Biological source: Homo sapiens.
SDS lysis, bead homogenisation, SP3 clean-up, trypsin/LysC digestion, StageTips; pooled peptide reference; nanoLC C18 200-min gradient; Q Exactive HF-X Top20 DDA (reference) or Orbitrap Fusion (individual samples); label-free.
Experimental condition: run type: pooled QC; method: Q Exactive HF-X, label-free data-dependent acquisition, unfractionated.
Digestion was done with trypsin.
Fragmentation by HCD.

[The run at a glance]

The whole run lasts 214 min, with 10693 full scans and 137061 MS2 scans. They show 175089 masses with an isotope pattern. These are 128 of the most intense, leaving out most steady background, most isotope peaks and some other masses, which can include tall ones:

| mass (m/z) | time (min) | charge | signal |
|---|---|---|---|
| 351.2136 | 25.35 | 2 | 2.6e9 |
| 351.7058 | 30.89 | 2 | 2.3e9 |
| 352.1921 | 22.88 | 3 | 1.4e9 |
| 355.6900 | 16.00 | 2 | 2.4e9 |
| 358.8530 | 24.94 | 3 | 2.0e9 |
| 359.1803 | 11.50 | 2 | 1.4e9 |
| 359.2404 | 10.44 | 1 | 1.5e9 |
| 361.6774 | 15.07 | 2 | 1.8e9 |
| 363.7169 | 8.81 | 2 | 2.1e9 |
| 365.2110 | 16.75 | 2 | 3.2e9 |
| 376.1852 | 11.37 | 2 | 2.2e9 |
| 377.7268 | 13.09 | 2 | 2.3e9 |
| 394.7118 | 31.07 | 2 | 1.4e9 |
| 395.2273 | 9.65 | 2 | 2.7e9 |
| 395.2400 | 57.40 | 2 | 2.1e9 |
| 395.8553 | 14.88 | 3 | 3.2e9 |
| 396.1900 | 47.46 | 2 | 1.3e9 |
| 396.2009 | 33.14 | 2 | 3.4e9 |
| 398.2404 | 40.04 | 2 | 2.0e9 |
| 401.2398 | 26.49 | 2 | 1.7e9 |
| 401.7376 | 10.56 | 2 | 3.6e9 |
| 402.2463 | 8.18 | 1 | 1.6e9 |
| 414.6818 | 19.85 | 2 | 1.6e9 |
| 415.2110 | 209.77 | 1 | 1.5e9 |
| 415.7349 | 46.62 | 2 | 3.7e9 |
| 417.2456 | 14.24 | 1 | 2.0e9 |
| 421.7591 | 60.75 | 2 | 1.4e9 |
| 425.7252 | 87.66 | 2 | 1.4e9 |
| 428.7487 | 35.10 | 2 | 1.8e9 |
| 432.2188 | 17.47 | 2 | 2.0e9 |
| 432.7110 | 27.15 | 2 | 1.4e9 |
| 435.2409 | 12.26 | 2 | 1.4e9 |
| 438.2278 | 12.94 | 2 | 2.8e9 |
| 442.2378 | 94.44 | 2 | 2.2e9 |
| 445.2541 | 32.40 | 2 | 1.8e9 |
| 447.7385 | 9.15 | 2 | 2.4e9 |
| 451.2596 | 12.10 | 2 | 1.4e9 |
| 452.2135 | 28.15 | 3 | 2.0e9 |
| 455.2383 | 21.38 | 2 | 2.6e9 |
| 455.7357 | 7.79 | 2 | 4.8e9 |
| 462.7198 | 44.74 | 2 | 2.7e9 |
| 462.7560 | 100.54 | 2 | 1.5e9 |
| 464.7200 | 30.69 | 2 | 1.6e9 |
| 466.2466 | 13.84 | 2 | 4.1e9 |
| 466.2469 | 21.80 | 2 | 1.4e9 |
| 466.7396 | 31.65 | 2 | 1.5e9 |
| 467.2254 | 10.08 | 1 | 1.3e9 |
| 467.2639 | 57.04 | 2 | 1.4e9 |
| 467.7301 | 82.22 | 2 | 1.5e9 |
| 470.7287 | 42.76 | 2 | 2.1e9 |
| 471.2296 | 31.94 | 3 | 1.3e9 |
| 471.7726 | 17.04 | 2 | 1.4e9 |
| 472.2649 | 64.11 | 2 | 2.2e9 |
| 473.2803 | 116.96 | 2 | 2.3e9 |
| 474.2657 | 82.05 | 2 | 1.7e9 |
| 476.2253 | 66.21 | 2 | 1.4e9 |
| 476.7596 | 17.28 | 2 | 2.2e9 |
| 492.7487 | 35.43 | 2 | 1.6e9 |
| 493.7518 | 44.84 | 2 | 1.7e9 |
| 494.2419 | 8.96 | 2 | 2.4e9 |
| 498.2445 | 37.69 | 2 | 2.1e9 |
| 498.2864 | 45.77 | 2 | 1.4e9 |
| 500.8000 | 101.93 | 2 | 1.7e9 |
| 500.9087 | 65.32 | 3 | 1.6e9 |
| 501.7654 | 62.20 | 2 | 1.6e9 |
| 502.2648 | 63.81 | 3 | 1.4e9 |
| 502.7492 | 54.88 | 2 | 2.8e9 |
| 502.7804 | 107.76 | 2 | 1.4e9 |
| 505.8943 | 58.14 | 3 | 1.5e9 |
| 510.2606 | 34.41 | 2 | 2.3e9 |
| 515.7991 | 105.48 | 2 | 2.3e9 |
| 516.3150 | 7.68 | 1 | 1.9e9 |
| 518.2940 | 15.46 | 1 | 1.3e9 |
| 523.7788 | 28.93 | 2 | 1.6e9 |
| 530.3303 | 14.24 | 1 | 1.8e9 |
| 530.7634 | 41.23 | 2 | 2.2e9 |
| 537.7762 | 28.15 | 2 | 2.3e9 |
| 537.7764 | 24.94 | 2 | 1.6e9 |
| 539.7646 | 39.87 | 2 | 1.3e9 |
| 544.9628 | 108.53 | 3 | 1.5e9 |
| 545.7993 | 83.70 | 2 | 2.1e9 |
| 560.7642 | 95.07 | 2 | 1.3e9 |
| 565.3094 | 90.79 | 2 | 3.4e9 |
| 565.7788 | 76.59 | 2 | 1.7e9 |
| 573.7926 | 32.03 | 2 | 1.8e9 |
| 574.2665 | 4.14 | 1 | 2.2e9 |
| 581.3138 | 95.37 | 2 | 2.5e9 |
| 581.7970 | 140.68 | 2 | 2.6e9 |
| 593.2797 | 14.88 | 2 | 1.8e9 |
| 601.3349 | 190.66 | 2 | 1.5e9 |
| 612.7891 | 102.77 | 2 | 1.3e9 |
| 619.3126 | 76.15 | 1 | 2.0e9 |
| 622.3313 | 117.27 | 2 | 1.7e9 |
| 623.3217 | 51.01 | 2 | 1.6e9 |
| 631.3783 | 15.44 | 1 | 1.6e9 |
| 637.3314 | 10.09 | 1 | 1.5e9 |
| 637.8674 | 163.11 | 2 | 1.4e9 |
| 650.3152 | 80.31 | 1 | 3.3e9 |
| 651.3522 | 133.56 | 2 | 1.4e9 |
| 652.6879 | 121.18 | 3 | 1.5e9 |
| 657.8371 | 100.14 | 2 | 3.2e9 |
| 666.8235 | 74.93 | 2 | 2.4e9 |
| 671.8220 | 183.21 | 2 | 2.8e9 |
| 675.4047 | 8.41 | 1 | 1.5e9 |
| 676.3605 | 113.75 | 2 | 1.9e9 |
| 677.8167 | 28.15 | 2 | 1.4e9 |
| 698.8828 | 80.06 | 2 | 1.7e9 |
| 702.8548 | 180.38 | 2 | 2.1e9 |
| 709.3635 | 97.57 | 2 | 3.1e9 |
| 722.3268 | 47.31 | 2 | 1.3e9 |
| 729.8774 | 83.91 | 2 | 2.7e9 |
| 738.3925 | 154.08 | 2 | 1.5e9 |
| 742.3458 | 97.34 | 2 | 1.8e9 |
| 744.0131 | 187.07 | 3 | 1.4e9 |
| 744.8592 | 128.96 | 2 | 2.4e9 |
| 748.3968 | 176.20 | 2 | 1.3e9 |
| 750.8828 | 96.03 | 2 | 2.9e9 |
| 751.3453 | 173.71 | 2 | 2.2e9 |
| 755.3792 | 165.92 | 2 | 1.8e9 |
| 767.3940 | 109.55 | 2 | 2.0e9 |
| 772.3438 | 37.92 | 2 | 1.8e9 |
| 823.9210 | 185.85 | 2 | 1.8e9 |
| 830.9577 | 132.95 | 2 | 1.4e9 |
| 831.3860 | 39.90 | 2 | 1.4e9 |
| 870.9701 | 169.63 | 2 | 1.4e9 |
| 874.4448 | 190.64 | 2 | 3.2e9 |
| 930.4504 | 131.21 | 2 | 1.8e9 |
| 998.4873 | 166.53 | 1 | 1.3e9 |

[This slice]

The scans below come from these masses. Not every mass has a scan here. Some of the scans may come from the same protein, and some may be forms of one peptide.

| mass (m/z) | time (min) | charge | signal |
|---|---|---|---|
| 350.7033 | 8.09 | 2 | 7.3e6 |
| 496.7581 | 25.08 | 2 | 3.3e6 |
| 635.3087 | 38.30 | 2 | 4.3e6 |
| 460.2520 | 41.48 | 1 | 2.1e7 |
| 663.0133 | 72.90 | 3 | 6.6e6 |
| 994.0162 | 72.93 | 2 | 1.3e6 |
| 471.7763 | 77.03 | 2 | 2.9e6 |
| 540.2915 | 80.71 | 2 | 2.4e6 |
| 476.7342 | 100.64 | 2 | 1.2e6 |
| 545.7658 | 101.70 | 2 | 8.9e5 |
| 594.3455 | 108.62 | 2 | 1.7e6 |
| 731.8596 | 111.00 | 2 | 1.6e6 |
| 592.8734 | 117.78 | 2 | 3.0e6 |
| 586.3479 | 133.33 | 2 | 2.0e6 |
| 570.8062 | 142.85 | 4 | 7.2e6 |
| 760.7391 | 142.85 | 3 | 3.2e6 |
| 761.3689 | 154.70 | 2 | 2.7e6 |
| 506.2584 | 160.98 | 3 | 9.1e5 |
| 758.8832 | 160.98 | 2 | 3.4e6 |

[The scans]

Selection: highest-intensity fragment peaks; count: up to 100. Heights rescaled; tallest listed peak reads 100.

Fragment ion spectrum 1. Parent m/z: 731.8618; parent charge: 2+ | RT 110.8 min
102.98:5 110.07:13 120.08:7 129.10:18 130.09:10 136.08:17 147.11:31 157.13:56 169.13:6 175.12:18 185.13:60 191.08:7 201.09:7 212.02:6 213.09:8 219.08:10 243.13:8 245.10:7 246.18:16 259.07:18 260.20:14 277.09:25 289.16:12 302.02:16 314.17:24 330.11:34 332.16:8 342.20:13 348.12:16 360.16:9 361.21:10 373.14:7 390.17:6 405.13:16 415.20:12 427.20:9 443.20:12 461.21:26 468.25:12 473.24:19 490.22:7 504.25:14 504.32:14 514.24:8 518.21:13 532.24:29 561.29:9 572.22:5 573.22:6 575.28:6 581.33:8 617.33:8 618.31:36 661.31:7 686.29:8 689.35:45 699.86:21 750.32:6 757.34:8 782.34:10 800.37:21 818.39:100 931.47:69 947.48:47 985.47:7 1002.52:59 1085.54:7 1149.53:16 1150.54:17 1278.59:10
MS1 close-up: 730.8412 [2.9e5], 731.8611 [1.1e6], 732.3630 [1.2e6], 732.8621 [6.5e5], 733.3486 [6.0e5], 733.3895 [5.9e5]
Ranking: {"ALEM[Oxidation]AIEAGAEDVK": "firm"}
Protein: Translational activator of cytochrome c oxidase 1 (TACO1, Q9BSH4)
Interpreted peaks:
129.10	y1-H2O
130.09	y1-NH3
147.11	y1
157.13	a2
185.13	b2
191.08	internal M[Oxidation]A-CO
201.09	internal EA
219.08	internal M[Oxidation]A
243.13	internal LE
246.18	y2
259.07	internal EM[Oxidation]-H2O
277.09	internal EM[Oxidation]
314.17	b3
330.11	internal EM[Oxidation]A-H2O
332.16	internal M[Oxidation]AI
348.12	internal EM[Oxidation]A
361.21	y3
390.17	internal LEM[Oxidation]
443.20	b4-H2O
461.21	b4
468.25	b5-CH4SO
504.25	a5
514.24	b5-H2O
532.24	b5
561.29	y5
575.28	y11++
581.33	b6-CH4SO
618.31	y6
689.35	y7
699.86	p-CH4SO++
800.37	y8-H2O
818.39	y8
931.47	y9
1002.52	y10
1085.54	y11-CH4SO
1149.53	y11
1150.54	y11 isotope
1278.59	y12

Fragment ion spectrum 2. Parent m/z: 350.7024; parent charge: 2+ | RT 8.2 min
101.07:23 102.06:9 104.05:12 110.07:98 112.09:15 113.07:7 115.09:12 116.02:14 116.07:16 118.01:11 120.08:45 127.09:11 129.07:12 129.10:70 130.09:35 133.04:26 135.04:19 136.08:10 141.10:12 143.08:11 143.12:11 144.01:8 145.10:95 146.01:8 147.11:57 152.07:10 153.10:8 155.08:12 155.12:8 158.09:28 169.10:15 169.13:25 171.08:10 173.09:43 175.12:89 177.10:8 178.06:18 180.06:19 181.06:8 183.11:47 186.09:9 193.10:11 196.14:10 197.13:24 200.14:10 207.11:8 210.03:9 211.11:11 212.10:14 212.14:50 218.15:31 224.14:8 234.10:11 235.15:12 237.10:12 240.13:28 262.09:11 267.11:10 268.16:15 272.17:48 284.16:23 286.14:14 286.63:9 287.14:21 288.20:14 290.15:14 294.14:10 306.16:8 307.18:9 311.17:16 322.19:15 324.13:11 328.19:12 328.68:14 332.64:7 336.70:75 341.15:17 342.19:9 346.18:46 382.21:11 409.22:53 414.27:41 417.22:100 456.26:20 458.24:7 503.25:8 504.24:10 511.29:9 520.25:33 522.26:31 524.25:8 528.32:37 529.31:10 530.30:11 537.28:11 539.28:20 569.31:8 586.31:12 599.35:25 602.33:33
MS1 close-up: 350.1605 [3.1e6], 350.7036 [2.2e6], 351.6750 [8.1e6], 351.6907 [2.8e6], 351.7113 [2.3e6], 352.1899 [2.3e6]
Ranking: {"TANPVAK": "firm"}
Protein: Talin-2 (TLN2, Q9Y4G6)
Interpreted peaks:
129.10	y1-H2O
130.09	y1-NH3
145.10	a2
147.11	y1
155.08	b2-H2O
173.09	b2
200.14	y2-H2O
218.15	y2
287.14	b3
342.19	p-NH3++
414.27	y4
511.29	y5-NH3
528.32	y5
599.35	y6

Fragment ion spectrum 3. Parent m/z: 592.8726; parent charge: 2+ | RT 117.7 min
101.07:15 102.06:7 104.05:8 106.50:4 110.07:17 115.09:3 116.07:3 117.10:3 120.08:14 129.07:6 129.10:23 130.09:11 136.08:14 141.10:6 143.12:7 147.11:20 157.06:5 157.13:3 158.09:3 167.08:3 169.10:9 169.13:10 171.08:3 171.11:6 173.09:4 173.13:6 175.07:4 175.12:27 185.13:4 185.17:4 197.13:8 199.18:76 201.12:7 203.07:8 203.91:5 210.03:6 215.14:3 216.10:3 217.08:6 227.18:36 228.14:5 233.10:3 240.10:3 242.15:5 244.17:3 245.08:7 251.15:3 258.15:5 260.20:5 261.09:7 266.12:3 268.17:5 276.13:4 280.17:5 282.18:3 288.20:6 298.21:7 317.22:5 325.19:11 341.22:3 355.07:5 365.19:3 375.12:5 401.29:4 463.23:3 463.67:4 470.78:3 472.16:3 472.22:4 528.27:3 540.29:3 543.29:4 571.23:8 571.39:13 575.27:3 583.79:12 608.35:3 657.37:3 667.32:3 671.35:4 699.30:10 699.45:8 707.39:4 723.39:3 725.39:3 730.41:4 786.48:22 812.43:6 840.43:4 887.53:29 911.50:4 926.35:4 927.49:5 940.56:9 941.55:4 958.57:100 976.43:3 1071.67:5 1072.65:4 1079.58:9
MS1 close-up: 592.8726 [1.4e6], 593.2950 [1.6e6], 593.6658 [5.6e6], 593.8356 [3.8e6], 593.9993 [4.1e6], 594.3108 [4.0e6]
Ranking: {"IIATSQGLLIR": "firm"}
Protein: Semaphorin-3C (SEMA3C, Q99985)
Interpreted peaks:
101.07	immonium Q
143.12	internal GL-CO
157.13	internal IA-CO
158.09	y1-NH3
171.11	internal GL
173.09	internal AT
175.12	y1
185.13	internal IA
199.18	a2
216.10	internal SQ
227.18	b2
288.20	y2
298.21	b3
401.29	y3
470.78	y9-H2O++
571.39	y5
699.45	y6
786.48	y7
887.53	y8
940.56	y9-H2O
941.55	y9-NH3
958.57	y9

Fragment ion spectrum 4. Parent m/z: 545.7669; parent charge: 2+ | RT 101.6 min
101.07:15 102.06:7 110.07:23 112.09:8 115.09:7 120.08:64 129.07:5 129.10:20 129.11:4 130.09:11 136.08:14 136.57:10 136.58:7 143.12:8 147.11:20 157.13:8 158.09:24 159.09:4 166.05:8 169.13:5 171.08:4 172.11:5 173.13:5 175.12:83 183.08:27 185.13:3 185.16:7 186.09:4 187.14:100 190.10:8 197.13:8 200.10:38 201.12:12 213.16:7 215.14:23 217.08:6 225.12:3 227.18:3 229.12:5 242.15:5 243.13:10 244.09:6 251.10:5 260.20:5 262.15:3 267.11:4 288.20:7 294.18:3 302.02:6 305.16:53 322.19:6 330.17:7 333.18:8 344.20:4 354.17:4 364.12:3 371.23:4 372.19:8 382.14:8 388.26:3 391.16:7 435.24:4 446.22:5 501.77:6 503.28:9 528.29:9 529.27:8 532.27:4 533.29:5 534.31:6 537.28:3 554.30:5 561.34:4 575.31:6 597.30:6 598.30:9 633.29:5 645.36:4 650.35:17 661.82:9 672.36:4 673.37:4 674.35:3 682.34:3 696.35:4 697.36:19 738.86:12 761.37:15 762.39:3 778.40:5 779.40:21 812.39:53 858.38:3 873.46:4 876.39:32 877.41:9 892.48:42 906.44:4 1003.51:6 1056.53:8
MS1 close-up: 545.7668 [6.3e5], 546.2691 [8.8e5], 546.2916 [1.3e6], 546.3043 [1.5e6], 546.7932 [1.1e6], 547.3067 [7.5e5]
Ranking: {"TLDYYM[Oxidation]LR": "firm"}
Protein: Talin-2 (TLN2, Q9Y4G6)
Interpreted peaks:
112.09	immonium R-NH3
129.11	immonium R
136.08	immonium Y
158.09	y1-NH3
175.12	y1
187.14	a2
197.13	b2-H2O
215.14	b2
288.20	y2
330.17	b3
435.24	y3
534.31	y4-CH4SO
598.30	y4
761.37	y5
812.39	y6-CH4SO
858.38	y6-H2O
876.39	y6

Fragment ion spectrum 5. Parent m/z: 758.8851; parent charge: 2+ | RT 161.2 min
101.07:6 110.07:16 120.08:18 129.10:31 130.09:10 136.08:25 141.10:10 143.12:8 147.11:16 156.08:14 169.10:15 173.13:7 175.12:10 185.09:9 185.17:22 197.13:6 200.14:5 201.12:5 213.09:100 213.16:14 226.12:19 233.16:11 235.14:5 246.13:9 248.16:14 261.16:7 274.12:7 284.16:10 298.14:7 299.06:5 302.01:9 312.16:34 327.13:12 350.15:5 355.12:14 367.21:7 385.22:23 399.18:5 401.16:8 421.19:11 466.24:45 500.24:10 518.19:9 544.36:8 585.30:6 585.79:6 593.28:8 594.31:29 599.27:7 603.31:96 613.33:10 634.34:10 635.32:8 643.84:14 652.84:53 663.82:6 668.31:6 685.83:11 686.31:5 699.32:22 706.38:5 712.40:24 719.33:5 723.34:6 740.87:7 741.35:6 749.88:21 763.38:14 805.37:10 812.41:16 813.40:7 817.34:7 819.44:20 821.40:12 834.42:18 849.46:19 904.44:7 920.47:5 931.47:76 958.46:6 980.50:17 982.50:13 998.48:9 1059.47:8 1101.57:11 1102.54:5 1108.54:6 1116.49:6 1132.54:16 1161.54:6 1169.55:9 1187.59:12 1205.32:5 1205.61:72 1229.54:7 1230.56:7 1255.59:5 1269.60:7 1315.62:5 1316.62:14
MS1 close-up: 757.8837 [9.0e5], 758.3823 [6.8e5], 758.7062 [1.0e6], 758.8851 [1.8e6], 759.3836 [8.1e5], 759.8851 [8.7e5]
Ranking: {"PDVPQMHVIDHTK": "firm"}
Protein: Glutamine amidotransferase-like class 1 domain-containing protein 3, mitochondrial (GATD3, P0DPI2)
Interpreted peaks:
101.07	immonium Q
110.07	immonium H
129.10	y1-H2O
130.09	y1-NH3
147.11	y1
185.09	a2
185.17	internal VI-CO
197.13	internal VP
213.09	b2
213.16	internal VI
226.12	internal PQ
248.16	y2
284.16	a3
312.16	b3
367.21	y3-H2O
385.22	y3
500.24	y4
593.28	internal PQMHV
594.31	y10-H2O++
603.31	y10++
613.33	y5
643.84	y11-H2O++
652.84	y11++
685.83	b12++
712.40	y6
749.88	p-H2O++
805.37	b7
849.46	y7
904.44	b8
980.50	y8
1132.54	b10
1187.59	y10-H2O
1205.61	y10
1269.60	b11

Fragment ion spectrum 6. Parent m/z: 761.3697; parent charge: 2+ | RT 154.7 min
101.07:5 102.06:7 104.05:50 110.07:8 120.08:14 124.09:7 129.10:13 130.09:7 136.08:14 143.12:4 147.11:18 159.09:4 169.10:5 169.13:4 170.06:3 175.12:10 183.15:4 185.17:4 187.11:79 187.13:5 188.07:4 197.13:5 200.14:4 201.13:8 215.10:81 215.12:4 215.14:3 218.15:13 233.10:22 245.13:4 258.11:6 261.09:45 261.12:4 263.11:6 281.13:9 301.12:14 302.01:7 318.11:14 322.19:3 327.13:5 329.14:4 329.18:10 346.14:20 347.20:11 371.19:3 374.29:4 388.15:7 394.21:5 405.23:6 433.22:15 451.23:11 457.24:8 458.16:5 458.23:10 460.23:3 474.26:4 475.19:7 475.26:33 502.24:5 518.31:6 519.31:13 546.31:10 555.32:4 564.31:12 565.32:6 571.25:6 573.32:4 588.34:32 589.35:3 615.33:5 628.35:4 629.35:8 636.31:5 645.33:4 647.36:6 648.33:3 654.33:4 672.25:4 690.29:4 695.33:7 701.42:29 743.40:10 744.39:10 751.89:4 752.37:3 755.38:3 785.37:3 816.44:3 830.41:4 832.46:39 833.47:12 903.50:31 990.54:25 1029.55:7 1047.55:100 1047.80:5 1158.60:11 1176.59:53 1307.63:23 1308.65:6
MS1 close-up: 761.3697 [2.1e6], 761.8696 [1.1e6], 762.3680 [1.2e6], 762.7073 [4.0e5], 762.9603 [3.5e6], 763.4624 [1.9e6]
Ranking: {"DVMEGSAMLIQEAK": "firm"}
Protein: Talin-2 (TLN2, Q9Y4G6)
Interpreted peaks:
101.07	immonium Q
102.06	immonium E
104.05	immonium M
129.10	y1-H2O
130.09	y1-NH3
147.11	y1
187.11	a2
200.14	y2-H2O
201.13	y2-NH3
215.10	b2
218.15	y2
233.10	internal ME-CO
245.13	internal ML
258.11	internal QE
261.09	internal ME
318.11	internal MEG
329.14	internal QEA
329.18	y3-H2O
346.14	b3
347.20	y3
371.19	internal IQE
457.24	y4-H2O
458.23	y4-NH3
475.19	b4
475.26	y4
588.34	y5
701.42	y6
752.37	p-H2O++
832.46	y7
903.50	y8
990.54	y9
1029.55	y10-H2O
1047.55	y10
1176.59	y11
1307.63	y12

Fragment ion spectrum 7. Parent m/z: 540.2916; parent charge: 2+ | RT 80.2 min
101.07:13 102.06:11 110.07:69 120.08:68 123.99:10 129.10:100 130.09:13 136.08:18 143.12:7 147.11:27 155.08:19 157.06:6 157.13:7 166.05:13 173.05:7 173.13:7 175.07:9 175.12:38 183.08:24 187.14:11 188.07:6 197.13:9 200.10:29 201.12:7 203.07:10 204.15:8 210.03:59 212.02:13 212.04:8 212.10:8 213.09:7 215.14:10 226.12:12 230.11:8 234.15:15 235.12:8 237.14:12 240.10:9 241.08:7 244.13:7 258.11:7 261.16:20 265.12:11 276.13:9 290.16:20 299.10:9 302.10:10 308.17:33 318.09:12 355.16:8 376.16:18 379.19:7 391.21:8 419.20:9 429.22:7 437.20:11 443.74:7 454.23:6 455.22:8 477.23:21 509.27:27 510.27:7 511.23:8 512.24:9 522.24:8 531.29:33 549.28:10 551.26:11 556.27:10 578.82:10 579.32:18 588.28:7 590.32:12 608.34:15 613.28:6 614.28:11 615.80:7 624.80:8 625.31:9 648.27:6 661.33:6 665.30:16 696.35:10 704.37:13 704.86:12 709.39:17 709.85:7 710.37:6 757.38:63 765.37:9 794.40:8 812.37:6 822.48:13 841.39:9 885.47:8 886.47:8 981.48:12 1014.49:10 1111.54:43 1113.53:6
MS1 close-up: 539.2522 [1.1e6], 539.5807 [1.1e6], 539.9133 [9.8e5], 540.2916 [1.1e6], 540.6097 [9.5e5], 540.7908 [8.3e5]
Ranking: {"QELTVFQSK": "firm"}
Protein: Talin-2 (TLN2, Q9Y4G6)
Interpreted peaks:
101.07	a1
102.06	immonium E
120.08	immonium F
129.10	y1-H2O
130.09	y1-NH3
147.11	y1
230.11	a2
234.15	y2
240.10	b2-H2O
241.08	b2-NH3
258.11	b2
454.23	b4-H2O
455.22	b4-NH3
509.27	y4
531.29	p-H2O++
608.34	y5
709.39	y6
822.48	y7

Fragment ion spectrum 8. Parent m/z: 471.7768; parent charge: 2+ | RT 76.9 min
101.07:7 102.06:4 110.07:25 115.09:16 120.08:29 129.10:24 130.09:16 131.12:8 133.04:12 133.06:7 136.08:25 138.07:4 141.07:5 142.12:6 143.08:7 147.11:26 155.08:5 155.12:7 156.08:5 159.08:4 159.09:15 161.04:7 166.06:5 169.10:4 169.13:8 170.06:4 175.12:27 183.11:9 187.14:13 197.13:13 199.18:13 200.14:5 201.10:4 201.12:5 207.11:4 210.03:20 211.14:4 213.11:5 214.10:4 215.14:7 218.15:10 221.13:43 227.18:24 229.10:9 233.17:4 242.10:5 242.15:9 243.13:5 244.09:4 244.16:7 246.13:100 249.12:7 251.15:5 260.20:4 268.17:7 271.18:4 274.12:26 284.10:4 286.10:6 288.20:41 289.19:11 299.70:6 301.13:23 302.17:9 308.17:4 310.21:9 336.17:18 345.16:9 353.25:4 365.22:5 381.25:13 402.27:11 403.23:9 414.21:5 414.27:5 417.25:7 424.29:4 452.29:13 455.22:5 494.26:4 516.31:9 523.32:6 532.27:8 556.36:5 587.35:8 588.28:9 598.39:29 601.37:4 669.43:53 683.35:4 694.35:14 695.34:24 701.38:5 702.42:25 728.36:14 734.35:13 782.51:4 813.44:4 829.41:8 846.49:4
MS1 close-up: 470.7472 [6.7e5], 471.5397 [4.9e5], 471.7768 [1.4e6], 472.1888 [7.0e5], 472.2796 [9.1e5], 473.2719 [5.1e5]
Ranking: {"C[Carbamidomethyl]IAPVLAAK": "firm"}
Protein: Glutamine amidotransferase-like class 1 domain-containing protein 3, mitochondrial (GATD3, P0DPI2)
Interpreted peaks:
129.10	y1-H2O
130.09	y1-NH3
133.04	a1
147.11	y1
200.14	y2-H2O
201.12	y2-NH3
218.15	y2
246.13	a2
268.17	internal APV
271.18	y3-H2O
274.12	b2
289.19	y3
299.70	y6++
310.21	internal PVL
345.16	b3
381.25	internal IAPV
402.27	y4
452.29	internal PVLAA
598.39	y6
669.43	y7
782.51	y8

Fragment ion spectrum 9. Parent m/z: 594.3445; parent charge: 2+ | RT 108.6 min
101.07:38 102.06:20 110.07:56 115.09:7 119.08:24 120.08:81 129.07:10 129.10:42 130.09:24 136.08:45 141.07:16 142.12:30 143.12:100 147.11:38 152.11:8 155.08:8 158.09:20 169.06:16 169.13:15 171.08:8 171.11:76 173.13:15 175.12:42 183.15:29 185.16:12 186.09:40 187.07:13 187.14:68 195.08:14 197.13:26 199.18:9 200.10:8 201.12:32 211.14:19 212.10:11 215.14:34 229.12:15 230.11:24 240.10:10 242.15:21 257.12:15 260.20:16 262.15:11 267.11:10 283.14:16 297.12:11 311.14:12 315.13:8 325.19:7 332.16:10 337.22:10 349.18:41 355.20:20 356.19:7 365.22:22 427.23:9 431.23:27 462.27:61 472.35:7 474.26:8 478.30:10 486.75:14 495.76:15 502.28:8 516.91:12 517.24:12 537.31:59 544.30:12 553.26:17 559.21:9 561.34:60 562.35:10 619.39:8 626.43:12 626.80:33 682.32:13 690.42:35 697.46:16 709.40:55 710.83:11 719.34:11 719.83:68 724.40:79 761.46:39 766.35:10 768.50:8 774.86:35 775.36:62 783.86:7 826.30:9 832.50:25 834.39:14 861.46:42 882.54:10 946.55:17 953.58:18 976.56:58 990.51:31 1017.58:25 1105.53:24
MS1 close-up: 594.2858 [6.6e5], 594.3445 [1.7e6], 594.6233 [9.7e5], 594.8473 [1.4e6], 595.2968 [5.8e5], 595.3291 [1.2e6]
Ranking: {"AVANAAAM[Oxidation]LVLK": "firm"}
Protein: Talin-2 (TLN2, Q9Y4G6)
Interpreted peaks:
129.10	y1-H2O
130.09	y1-NH3
143.12	a2
147.11	y1
171.11	b2
242.15	b3
260.20	y2
356.19	b4
427.23	b5
472.35	y4
562.35	p-CH4SO++
619.39	y5
626.43	y6-CH4SO
690.42	y6
761.46	y7
768.50	y8-CH4SO
832.50	y8
882.54	y9-CH4SO
946.55	y9
953.58	y10-CH4SO
1017.58	y10

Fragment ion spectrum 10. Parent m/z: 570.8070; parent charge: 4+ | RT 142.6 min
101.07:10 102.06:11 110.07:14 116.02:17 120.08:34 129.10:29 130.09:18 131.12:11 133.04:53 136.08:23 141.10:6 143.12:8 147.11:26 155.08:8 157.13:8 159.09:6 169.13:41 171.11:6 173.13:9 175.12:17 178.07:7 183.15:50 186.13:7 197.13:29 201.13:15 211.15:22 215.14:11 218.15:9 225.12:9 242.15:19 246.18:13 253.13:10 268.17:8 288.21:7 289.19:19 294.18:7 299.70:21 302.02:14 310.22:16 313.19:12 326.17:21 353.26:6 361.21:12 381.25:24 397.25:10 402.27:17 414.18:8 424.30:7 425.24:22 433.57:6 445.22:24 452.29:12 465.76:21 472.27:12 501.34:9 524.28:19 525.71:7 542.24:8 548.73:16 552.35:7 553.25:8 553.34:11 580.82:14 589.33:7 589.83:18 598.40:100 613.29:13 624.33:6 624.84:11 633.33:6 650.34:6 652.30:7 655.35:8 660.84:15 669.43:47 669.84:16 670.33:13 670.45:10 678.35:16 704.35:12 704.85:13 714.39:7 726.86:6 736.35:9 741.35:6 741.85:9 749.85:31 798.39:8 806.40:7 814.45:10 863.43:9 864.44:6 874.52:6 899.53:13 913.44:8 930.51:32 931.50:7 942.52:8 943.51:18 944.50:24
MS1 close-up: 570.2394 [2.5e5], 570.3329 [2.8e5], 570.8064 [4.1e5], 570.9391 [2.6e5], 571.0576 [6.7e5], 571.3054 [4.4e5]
Compared with scan 8, this peptide measures about 1337.66 Da heavier. Shared peaks include scan 8's y1, y2, y3, y4, y6, y6++ and y7.
Ranking: {"EFHQAGKPIGLC[Carbamidomethyl]C[Carbamidomethyl]IAPVLAAK": "firm"}
Protein: Glutamine amidotransferase-like class 1 domain-containing protein 3, mitochondrial (GATD3, P0DPI2)
Interpreted peaks:
101.07	immonium Q
102.06	a1
110.07	immonium H
120.08	immonium F
129.10	y1-H2O
130.09	y1-NH3
133.04	immonium C(cam)
147.11	y1
201.13	y2-NH3
218.15	y2
268.17	internal PIG
289.19	y3
299.70	y6++
310.22	internal PVL
381.25	internal PIGL
402.27	y4
414.18	b3
452.29	internal PVLAA
501.34	y5
524.28	b10-H2O++
542.24	b4
580.82	b11-H2O++
589.83	b11++
598.40	y6
660.84	b12-H2O++
669.43	y7
669.84	b12++
741.35	b13-NH3++
741.85	b13-NH3++ isotope
749.85	b13++
798.39	b7
806.40	b14++

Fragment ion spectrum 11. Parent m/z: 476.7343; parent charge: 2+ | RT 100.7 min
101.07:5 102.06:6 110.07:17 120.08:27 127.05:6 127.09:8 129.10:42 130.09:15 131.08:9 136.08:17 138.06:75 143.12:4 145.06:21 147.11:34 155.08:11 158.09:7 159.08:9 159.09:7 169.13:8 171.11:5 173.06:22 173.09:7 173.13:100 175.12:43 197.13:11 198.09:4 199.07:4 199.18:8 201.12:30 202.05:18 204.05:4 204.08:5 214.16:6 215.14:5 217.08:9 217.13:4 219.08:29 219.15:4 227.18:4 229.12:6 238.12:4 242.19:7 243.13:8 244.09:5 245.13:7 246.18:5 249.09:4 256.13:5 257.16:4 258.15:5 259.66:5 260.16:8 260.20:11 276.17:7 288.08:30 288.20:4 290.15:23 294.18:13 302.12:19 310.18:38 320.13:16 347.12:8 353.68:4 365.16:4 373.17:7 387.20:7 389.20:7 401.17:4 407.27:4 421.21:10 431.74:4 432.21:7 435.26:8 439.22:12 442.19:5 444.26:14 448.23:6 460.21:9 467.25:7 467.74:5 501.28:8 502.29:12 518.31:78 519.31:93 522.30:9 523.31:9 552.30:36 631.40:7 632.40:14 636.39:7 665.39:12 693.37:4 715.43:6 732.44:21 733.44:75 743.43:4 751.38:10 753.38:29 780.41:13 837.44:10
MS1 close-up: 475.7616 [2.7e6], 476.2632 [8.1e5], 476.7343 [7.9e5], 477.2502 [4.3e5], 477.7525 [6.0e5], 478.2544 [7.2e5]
Ranking: {"N[Deamidated]GDILEYK": "firm"}
Protein: Talin-2 (TLN2, Q9Y4G6)
Interpreted peaks:
102.06	immonium E
129.10	y1-H2O
130.09	y1-NH3
136.08	immonium Y
145.06	a2
147.11	y1
173.06	b2
288.08	b3
310.18	y2
373.17	a4
401.17	b4
421.21	y3-H2O
439.22	y3
552.30	y4
665.39	y5
780.41	y6
837.44	y7

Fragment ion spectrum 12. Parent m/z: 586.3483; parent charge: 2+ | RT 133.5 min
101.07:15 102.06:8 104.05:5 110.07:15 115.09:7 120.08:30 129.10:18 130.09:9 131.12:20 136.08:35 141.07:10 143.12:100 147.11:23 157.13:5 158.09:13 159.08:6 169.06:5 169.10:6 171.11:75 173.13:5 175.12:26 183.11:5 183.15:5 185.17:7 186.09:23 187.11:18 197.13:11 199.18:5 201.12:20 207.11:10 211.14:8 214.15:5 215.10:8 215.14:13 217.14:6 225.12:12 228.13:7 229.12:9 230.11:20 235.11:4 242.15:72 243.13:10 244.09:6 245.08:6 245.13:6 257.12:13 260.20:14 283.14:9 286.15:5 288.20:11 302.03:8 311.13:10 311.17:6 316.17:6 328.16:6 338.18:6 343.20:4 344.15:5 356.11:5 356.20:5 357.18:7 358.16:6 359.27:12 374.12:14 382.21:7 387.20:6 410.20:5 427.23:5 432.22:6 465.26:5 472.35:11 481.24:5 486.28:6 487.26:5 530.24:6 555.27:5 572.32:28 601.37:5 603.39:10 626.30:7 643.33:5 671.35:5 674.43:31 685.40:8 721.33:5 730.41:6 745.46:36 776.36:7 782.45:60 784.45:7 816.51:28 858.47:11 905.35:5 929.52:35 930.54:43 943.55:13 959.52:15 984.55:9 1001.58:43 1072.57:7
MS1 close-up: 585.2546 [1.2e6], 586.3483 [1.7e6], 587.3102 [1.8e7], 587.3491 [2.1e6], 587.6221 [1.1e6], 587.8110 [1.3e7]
Against scan 9, the neutral mass is about 15.99 Da lighter. Shared peaks include scan 9's b2, b3, b4, b5, y1, y2 and y4. Moved by the same mass: that scan's y5 to 603.39, y6 to 674.43, y7 to 745.46, y8 to 816.51, y9 to 930.54.
Ranking: {"AVANAAAMLVLK": "firm"}
Protein: Talin-2 (TLN2, Q9Y4G6)
Interpreted peaks:
104.05	immonium M
129.10	y1-H2O
130.09	y1-NH3
143.12	a2
147.11	y1
171.11	b2
214.15	a3
242.15	b3
257.12	internal ANA
260.20	y2
316.17	internal AML
328.16	internal ANAA
338.18	b4-H2O
356.20	b4
359.27	y3
387.20	internal AAML
410.20	b5-NH3
427.23	b5
472.35	y4
481.24	b6-NH3
603.39	y5
674.43	y6
745.46	y7
816.51	y8
930.54	y9
984.55	y10-NH3
1001.58	y10
Further peaks fit a co-eluting peptide: DVTGAEALLER, charge 2, m/z 587.31; its peaks: y1 175.12, b2 215.10, y5 601.37, y6 730.41, y8 858.47, y9 959.52

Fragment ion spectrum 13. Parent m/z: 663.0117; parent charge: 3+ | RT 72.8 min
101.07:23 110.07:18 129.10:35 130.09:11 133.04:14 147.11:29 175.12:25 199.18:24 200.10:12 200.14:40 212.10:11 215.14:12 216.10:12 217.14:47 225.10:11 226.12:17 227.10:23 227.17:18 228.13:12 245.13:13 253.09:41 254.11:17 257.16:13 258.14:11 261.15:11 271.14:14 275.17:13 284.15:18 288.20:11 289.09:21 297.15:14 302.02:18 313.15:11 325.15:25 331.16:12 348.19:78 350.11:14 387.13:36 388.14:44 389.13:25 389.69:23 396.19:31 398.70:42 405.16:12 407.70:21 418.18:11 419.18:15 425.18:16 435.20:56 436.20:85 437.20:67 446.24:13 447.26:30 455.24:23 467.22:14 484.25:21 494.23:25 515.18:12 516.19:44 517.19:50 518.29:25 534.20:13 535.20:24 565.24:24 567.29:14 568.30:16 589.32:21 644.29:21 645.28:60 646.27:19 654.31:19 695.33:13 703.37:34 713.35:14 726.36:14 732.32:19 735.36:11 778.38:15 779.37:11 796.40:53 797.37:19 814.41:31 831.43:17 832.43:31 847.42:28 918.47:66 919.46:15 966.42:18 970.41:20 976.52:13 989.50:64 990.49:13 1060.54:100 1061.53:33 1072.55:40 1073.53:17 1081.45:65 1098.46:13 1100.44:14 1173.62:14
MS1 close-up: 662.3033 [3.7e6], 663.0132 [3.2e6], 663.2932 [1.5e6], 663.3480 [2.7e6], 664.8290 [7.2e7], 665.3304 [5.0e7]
Ranking: {"QAAAAATQTIAASQNAAVSNK": "firm"}
Protein: Talin-2 (TLN2, Q9Y4G6)
Interpreted peaks:
101.07	a1
129.10	y1-H2O
130.09	y1-NH3
147.11	y1
200.10	b2
254.11	b3-NH3
258.14	internal AVS
261.15	y2
271.14	b3
325.15	b4-NH3
331.16	y3-NH3
348.19	y3
396.19	b5-NH3
407.70	y8-NH3++
447.26	y4
467.22	b6-NH3
484.25	b6
518.29	y5
567.29	b7-H2O
589.32	y6
695.33	b8-H2O
703.37	y7
713.35	b8
796.40	b9-H2O
797.37	b9-NH3
814.41	b9
831.43	y8
918.47	y9
989.50	y10
1060.54	y11
1173.62	y12

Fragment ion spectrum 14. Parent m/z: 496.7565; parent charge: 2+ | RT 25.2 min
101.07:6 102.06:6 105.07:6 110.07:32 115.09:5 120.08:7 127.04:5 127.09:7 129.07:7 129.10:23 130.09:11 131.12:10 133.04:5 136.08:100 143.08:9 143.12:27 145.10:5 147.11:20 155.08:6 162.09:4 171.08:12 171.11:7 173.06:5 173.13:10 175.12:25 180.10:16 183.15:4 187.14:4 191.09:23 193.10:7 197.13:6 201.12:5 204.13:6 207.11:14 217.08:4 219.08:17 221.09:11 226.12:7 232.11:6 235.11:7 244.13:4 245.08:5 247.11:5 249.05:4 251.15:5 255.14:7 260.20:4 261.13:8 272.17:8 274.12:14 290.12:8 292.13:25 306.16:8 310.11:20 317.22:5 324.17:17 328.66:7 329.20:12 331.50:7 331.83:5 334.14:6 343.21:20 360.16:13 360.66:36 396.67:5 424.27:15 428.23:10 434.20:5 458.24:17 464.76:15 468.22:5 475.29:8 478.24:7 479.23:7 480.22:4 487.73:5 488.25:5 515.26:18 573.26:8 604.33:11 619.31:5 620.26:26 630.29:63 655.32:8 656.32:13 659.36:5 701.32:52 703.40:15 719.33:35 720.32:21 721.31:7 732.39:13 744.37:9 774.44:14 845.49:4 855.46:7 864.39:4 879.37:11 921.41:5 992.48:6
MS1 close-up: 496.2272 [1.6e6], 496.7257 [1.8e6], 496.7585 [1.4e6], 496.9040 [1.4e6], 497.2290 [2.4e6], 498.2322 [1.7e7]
Ranking: {"M[Oxidation]AAVESQLK": "good"}
Protein: Talin-2 (TLN2, Q9Y4G6)
Interpreted peaks:
101.07	immonium Q
102.06	immonium E
129.10	y1-H2O
130.09	y1-NH3
147.11	y1
155.08	b2-CH4SO
191.09	a2
219.08	b2
226.12	b3-CH4SO
260.20	y2
290.12	b3
464.76	p-CH4SO++
475.29	y4
488.25	p-NH3++
604.33	y5
703.40	y6
774.44	y7

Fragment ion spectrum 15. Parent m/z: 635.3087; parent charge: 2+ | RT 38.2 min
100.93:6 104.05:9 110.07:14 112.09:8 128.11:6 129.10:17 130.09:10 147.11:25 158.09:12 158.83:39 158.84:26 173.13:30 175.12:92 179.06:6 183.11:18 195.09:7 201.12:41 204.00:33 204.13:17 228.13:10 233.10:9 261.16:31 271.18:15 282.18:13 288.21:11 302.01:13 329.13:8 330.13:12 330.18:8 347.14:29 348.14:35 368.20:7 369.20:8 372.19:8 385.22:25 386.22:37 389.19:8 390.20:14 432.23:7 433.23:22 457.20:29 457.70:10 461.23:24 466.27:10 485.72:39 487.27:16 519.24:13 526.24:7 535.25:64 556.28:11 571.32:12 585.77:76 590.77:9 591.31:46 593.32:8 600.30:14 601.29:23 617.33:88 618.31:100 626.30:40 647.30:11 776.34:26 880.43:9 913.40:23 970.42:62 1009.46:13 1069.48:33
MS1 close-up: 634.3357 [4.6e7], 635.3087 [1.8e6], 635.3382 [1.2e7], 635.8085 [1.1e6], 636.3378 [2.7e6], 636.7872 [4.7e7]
Ranking: {"VTVGHEQEEGGK": "firm"}
Protein: Glutamine amidotransferase-like class 1 domain-containing protein 3, mitochondrial (GATD3, P0DPI2)
Interpreted peaks:
110.07	immonium H
129.10	y1-H2O
130.09	y1-NH3
147.11	y1
173.13	a2
183.11	b2-H2O
195.09	internal GH
201.12	b2
204.13	y2
261.16	y3
282.18	b3-H2O
372.19	y4-H2O
390.20	y4
457.20	y8++
485.72	y9++
519.24	y5
526.24	y10-H2O++
535.25	y10++
585.77	y11++
626.30	p-H2O++
647.30	y6
776.34	y7
880.43	b8
913.40	y8
970.42	y9
1009.46	b9
1069.48	y10

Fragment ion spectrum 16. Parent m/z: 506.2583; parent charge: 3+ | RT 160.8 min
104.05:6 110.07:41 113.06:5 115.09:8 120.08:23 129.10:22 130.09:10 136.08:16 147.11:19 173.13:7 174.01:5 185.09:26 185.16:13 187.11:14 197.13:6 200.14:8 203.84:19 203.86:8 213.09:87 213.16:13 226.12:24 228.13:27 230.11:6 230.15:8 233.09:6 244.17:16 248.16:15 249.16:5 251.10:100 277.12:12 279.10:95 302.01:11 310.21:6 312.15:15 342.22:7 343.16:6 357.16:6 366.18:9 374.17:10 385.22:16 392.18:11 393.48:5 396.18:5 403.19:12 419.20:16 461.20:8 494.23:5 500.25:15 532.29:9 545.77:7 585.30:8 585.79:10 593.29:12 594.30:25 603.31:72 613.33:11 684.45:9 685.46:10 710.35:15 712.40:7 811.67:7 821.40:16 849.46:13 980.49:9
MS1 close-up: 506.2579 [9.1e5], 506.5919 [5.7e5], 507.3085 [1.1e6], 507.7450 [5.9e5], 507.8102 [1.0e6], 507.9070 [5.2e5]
The same neutral mass as scan 5, in a different charge state and at about the same time. Recurring here: scan 5's y2, y3, y4, y5, y6, y7, y8 and y10++.
Ranking: {"PDVPQMHVIDHTK": "firm"}
Protein: Glutamine amidotransferase-like class 1 domain-containing protein 3, mitochondrial (GATD3, P0DPI2)
Interpreted peaks:
104.05	immonium M
110.07	immonium H
129.10	y1-H2O
130.09	y1-NH3
147.11	y1
185.09	a2
185.16	internal VI-CO
197.13	internal VP
213.09	b2
213.16	internal VI
226.12	internal PQ
230.15	y2-H2O
248.16	y2
312.15	b3
357.16	internal PQM
366.18	internal IDH
385.22	y3
403.19	b7++
500.25	y4
545.77	y9-H2O++
593.29	internal PQMHV
594.30	y10-H2O++
603.31	y10++
613.33	y5
710.35	y12++
712.40	y6
849.46	y7
980.49	y8

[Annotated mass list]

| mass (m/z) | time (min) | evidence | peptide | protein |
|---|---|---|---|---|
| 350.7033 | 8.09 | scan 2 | TANPVAK | TLN2 |
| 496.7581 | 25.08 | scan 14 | M[Oxidation]AAVESQLK | TLN2 |
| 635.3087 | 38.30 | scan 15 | VTVGHEQEEGGK | GATD3 |
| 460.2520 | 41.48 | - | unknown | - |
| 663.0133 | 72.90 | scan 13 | QAAAAATQTIAASQNAAVSNK | TLN2 |
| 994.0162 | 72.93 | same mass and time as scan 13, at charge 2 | QAAAAATQTIAASQNAAVSNK | TLN2 |
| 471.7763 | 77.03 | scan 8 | C[Carbamidomethyl]IAPVLAAK | GATD3 |
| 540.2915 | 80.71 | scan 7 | QELTVFQSK | TLN2 |
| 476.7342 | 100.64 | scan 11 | N[Deamidated]GDILEYK | TLN2 |
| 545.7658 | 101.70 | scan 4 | TLDYYM[Oxidation]LR | TLN2 |
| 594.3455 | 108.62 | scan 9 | AVANAAAM[Oxidation]LVLK | TLN2 |
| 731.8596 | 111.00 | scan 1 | ALEM[Oxidation]AIEAGAEDVK | TACO1 |
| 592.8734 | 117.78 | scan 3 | IIATSQGLLIR | SEMA3C |
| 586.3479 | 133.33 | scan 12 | AVANAAAMLVLK | TLN2 |
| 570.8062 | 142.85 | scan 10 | EFHQAGKPIGLC[Carbamidomethyl]C[Carbamidomethyl]IAPVLAAK | GATD3 |
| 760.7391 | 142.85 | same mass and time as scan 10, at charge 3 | EFHQAGKPIGLC[Carbamidomethyl]C[Carbamidomethyl]IAPVLAAK | GATD3 |
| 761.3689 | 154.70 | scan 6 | DVMEGSAMLIQEAK | TLN2 |
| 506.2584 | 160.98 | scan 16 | PDVPQMHVIDHTK | GATD3 |
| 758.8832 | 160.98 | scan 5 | PDVPQMHVIDHTK | GATD3 |

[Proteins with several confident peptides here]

- Scans 2, 4, 6, 7, 9, 11, 12, 13 and 14: 8 peptides of Talin-2 (TLN2, Q9Y4G6). These scans cover residues 69-84, 677-688, 926-946, 1071-1079, 1159-1172, 1518-1524 and 2156-2164 of its 2542 residues.
- Scans 5, 8, 10, 15 and 16: 4 peptides of Glutamine amidotransferase-like class 1 domain-containing protein 3, mitochondrial (GATD3, P0DPI2). These scans cover residues 82-94, 165-185 and 192-203 of its 268 residues.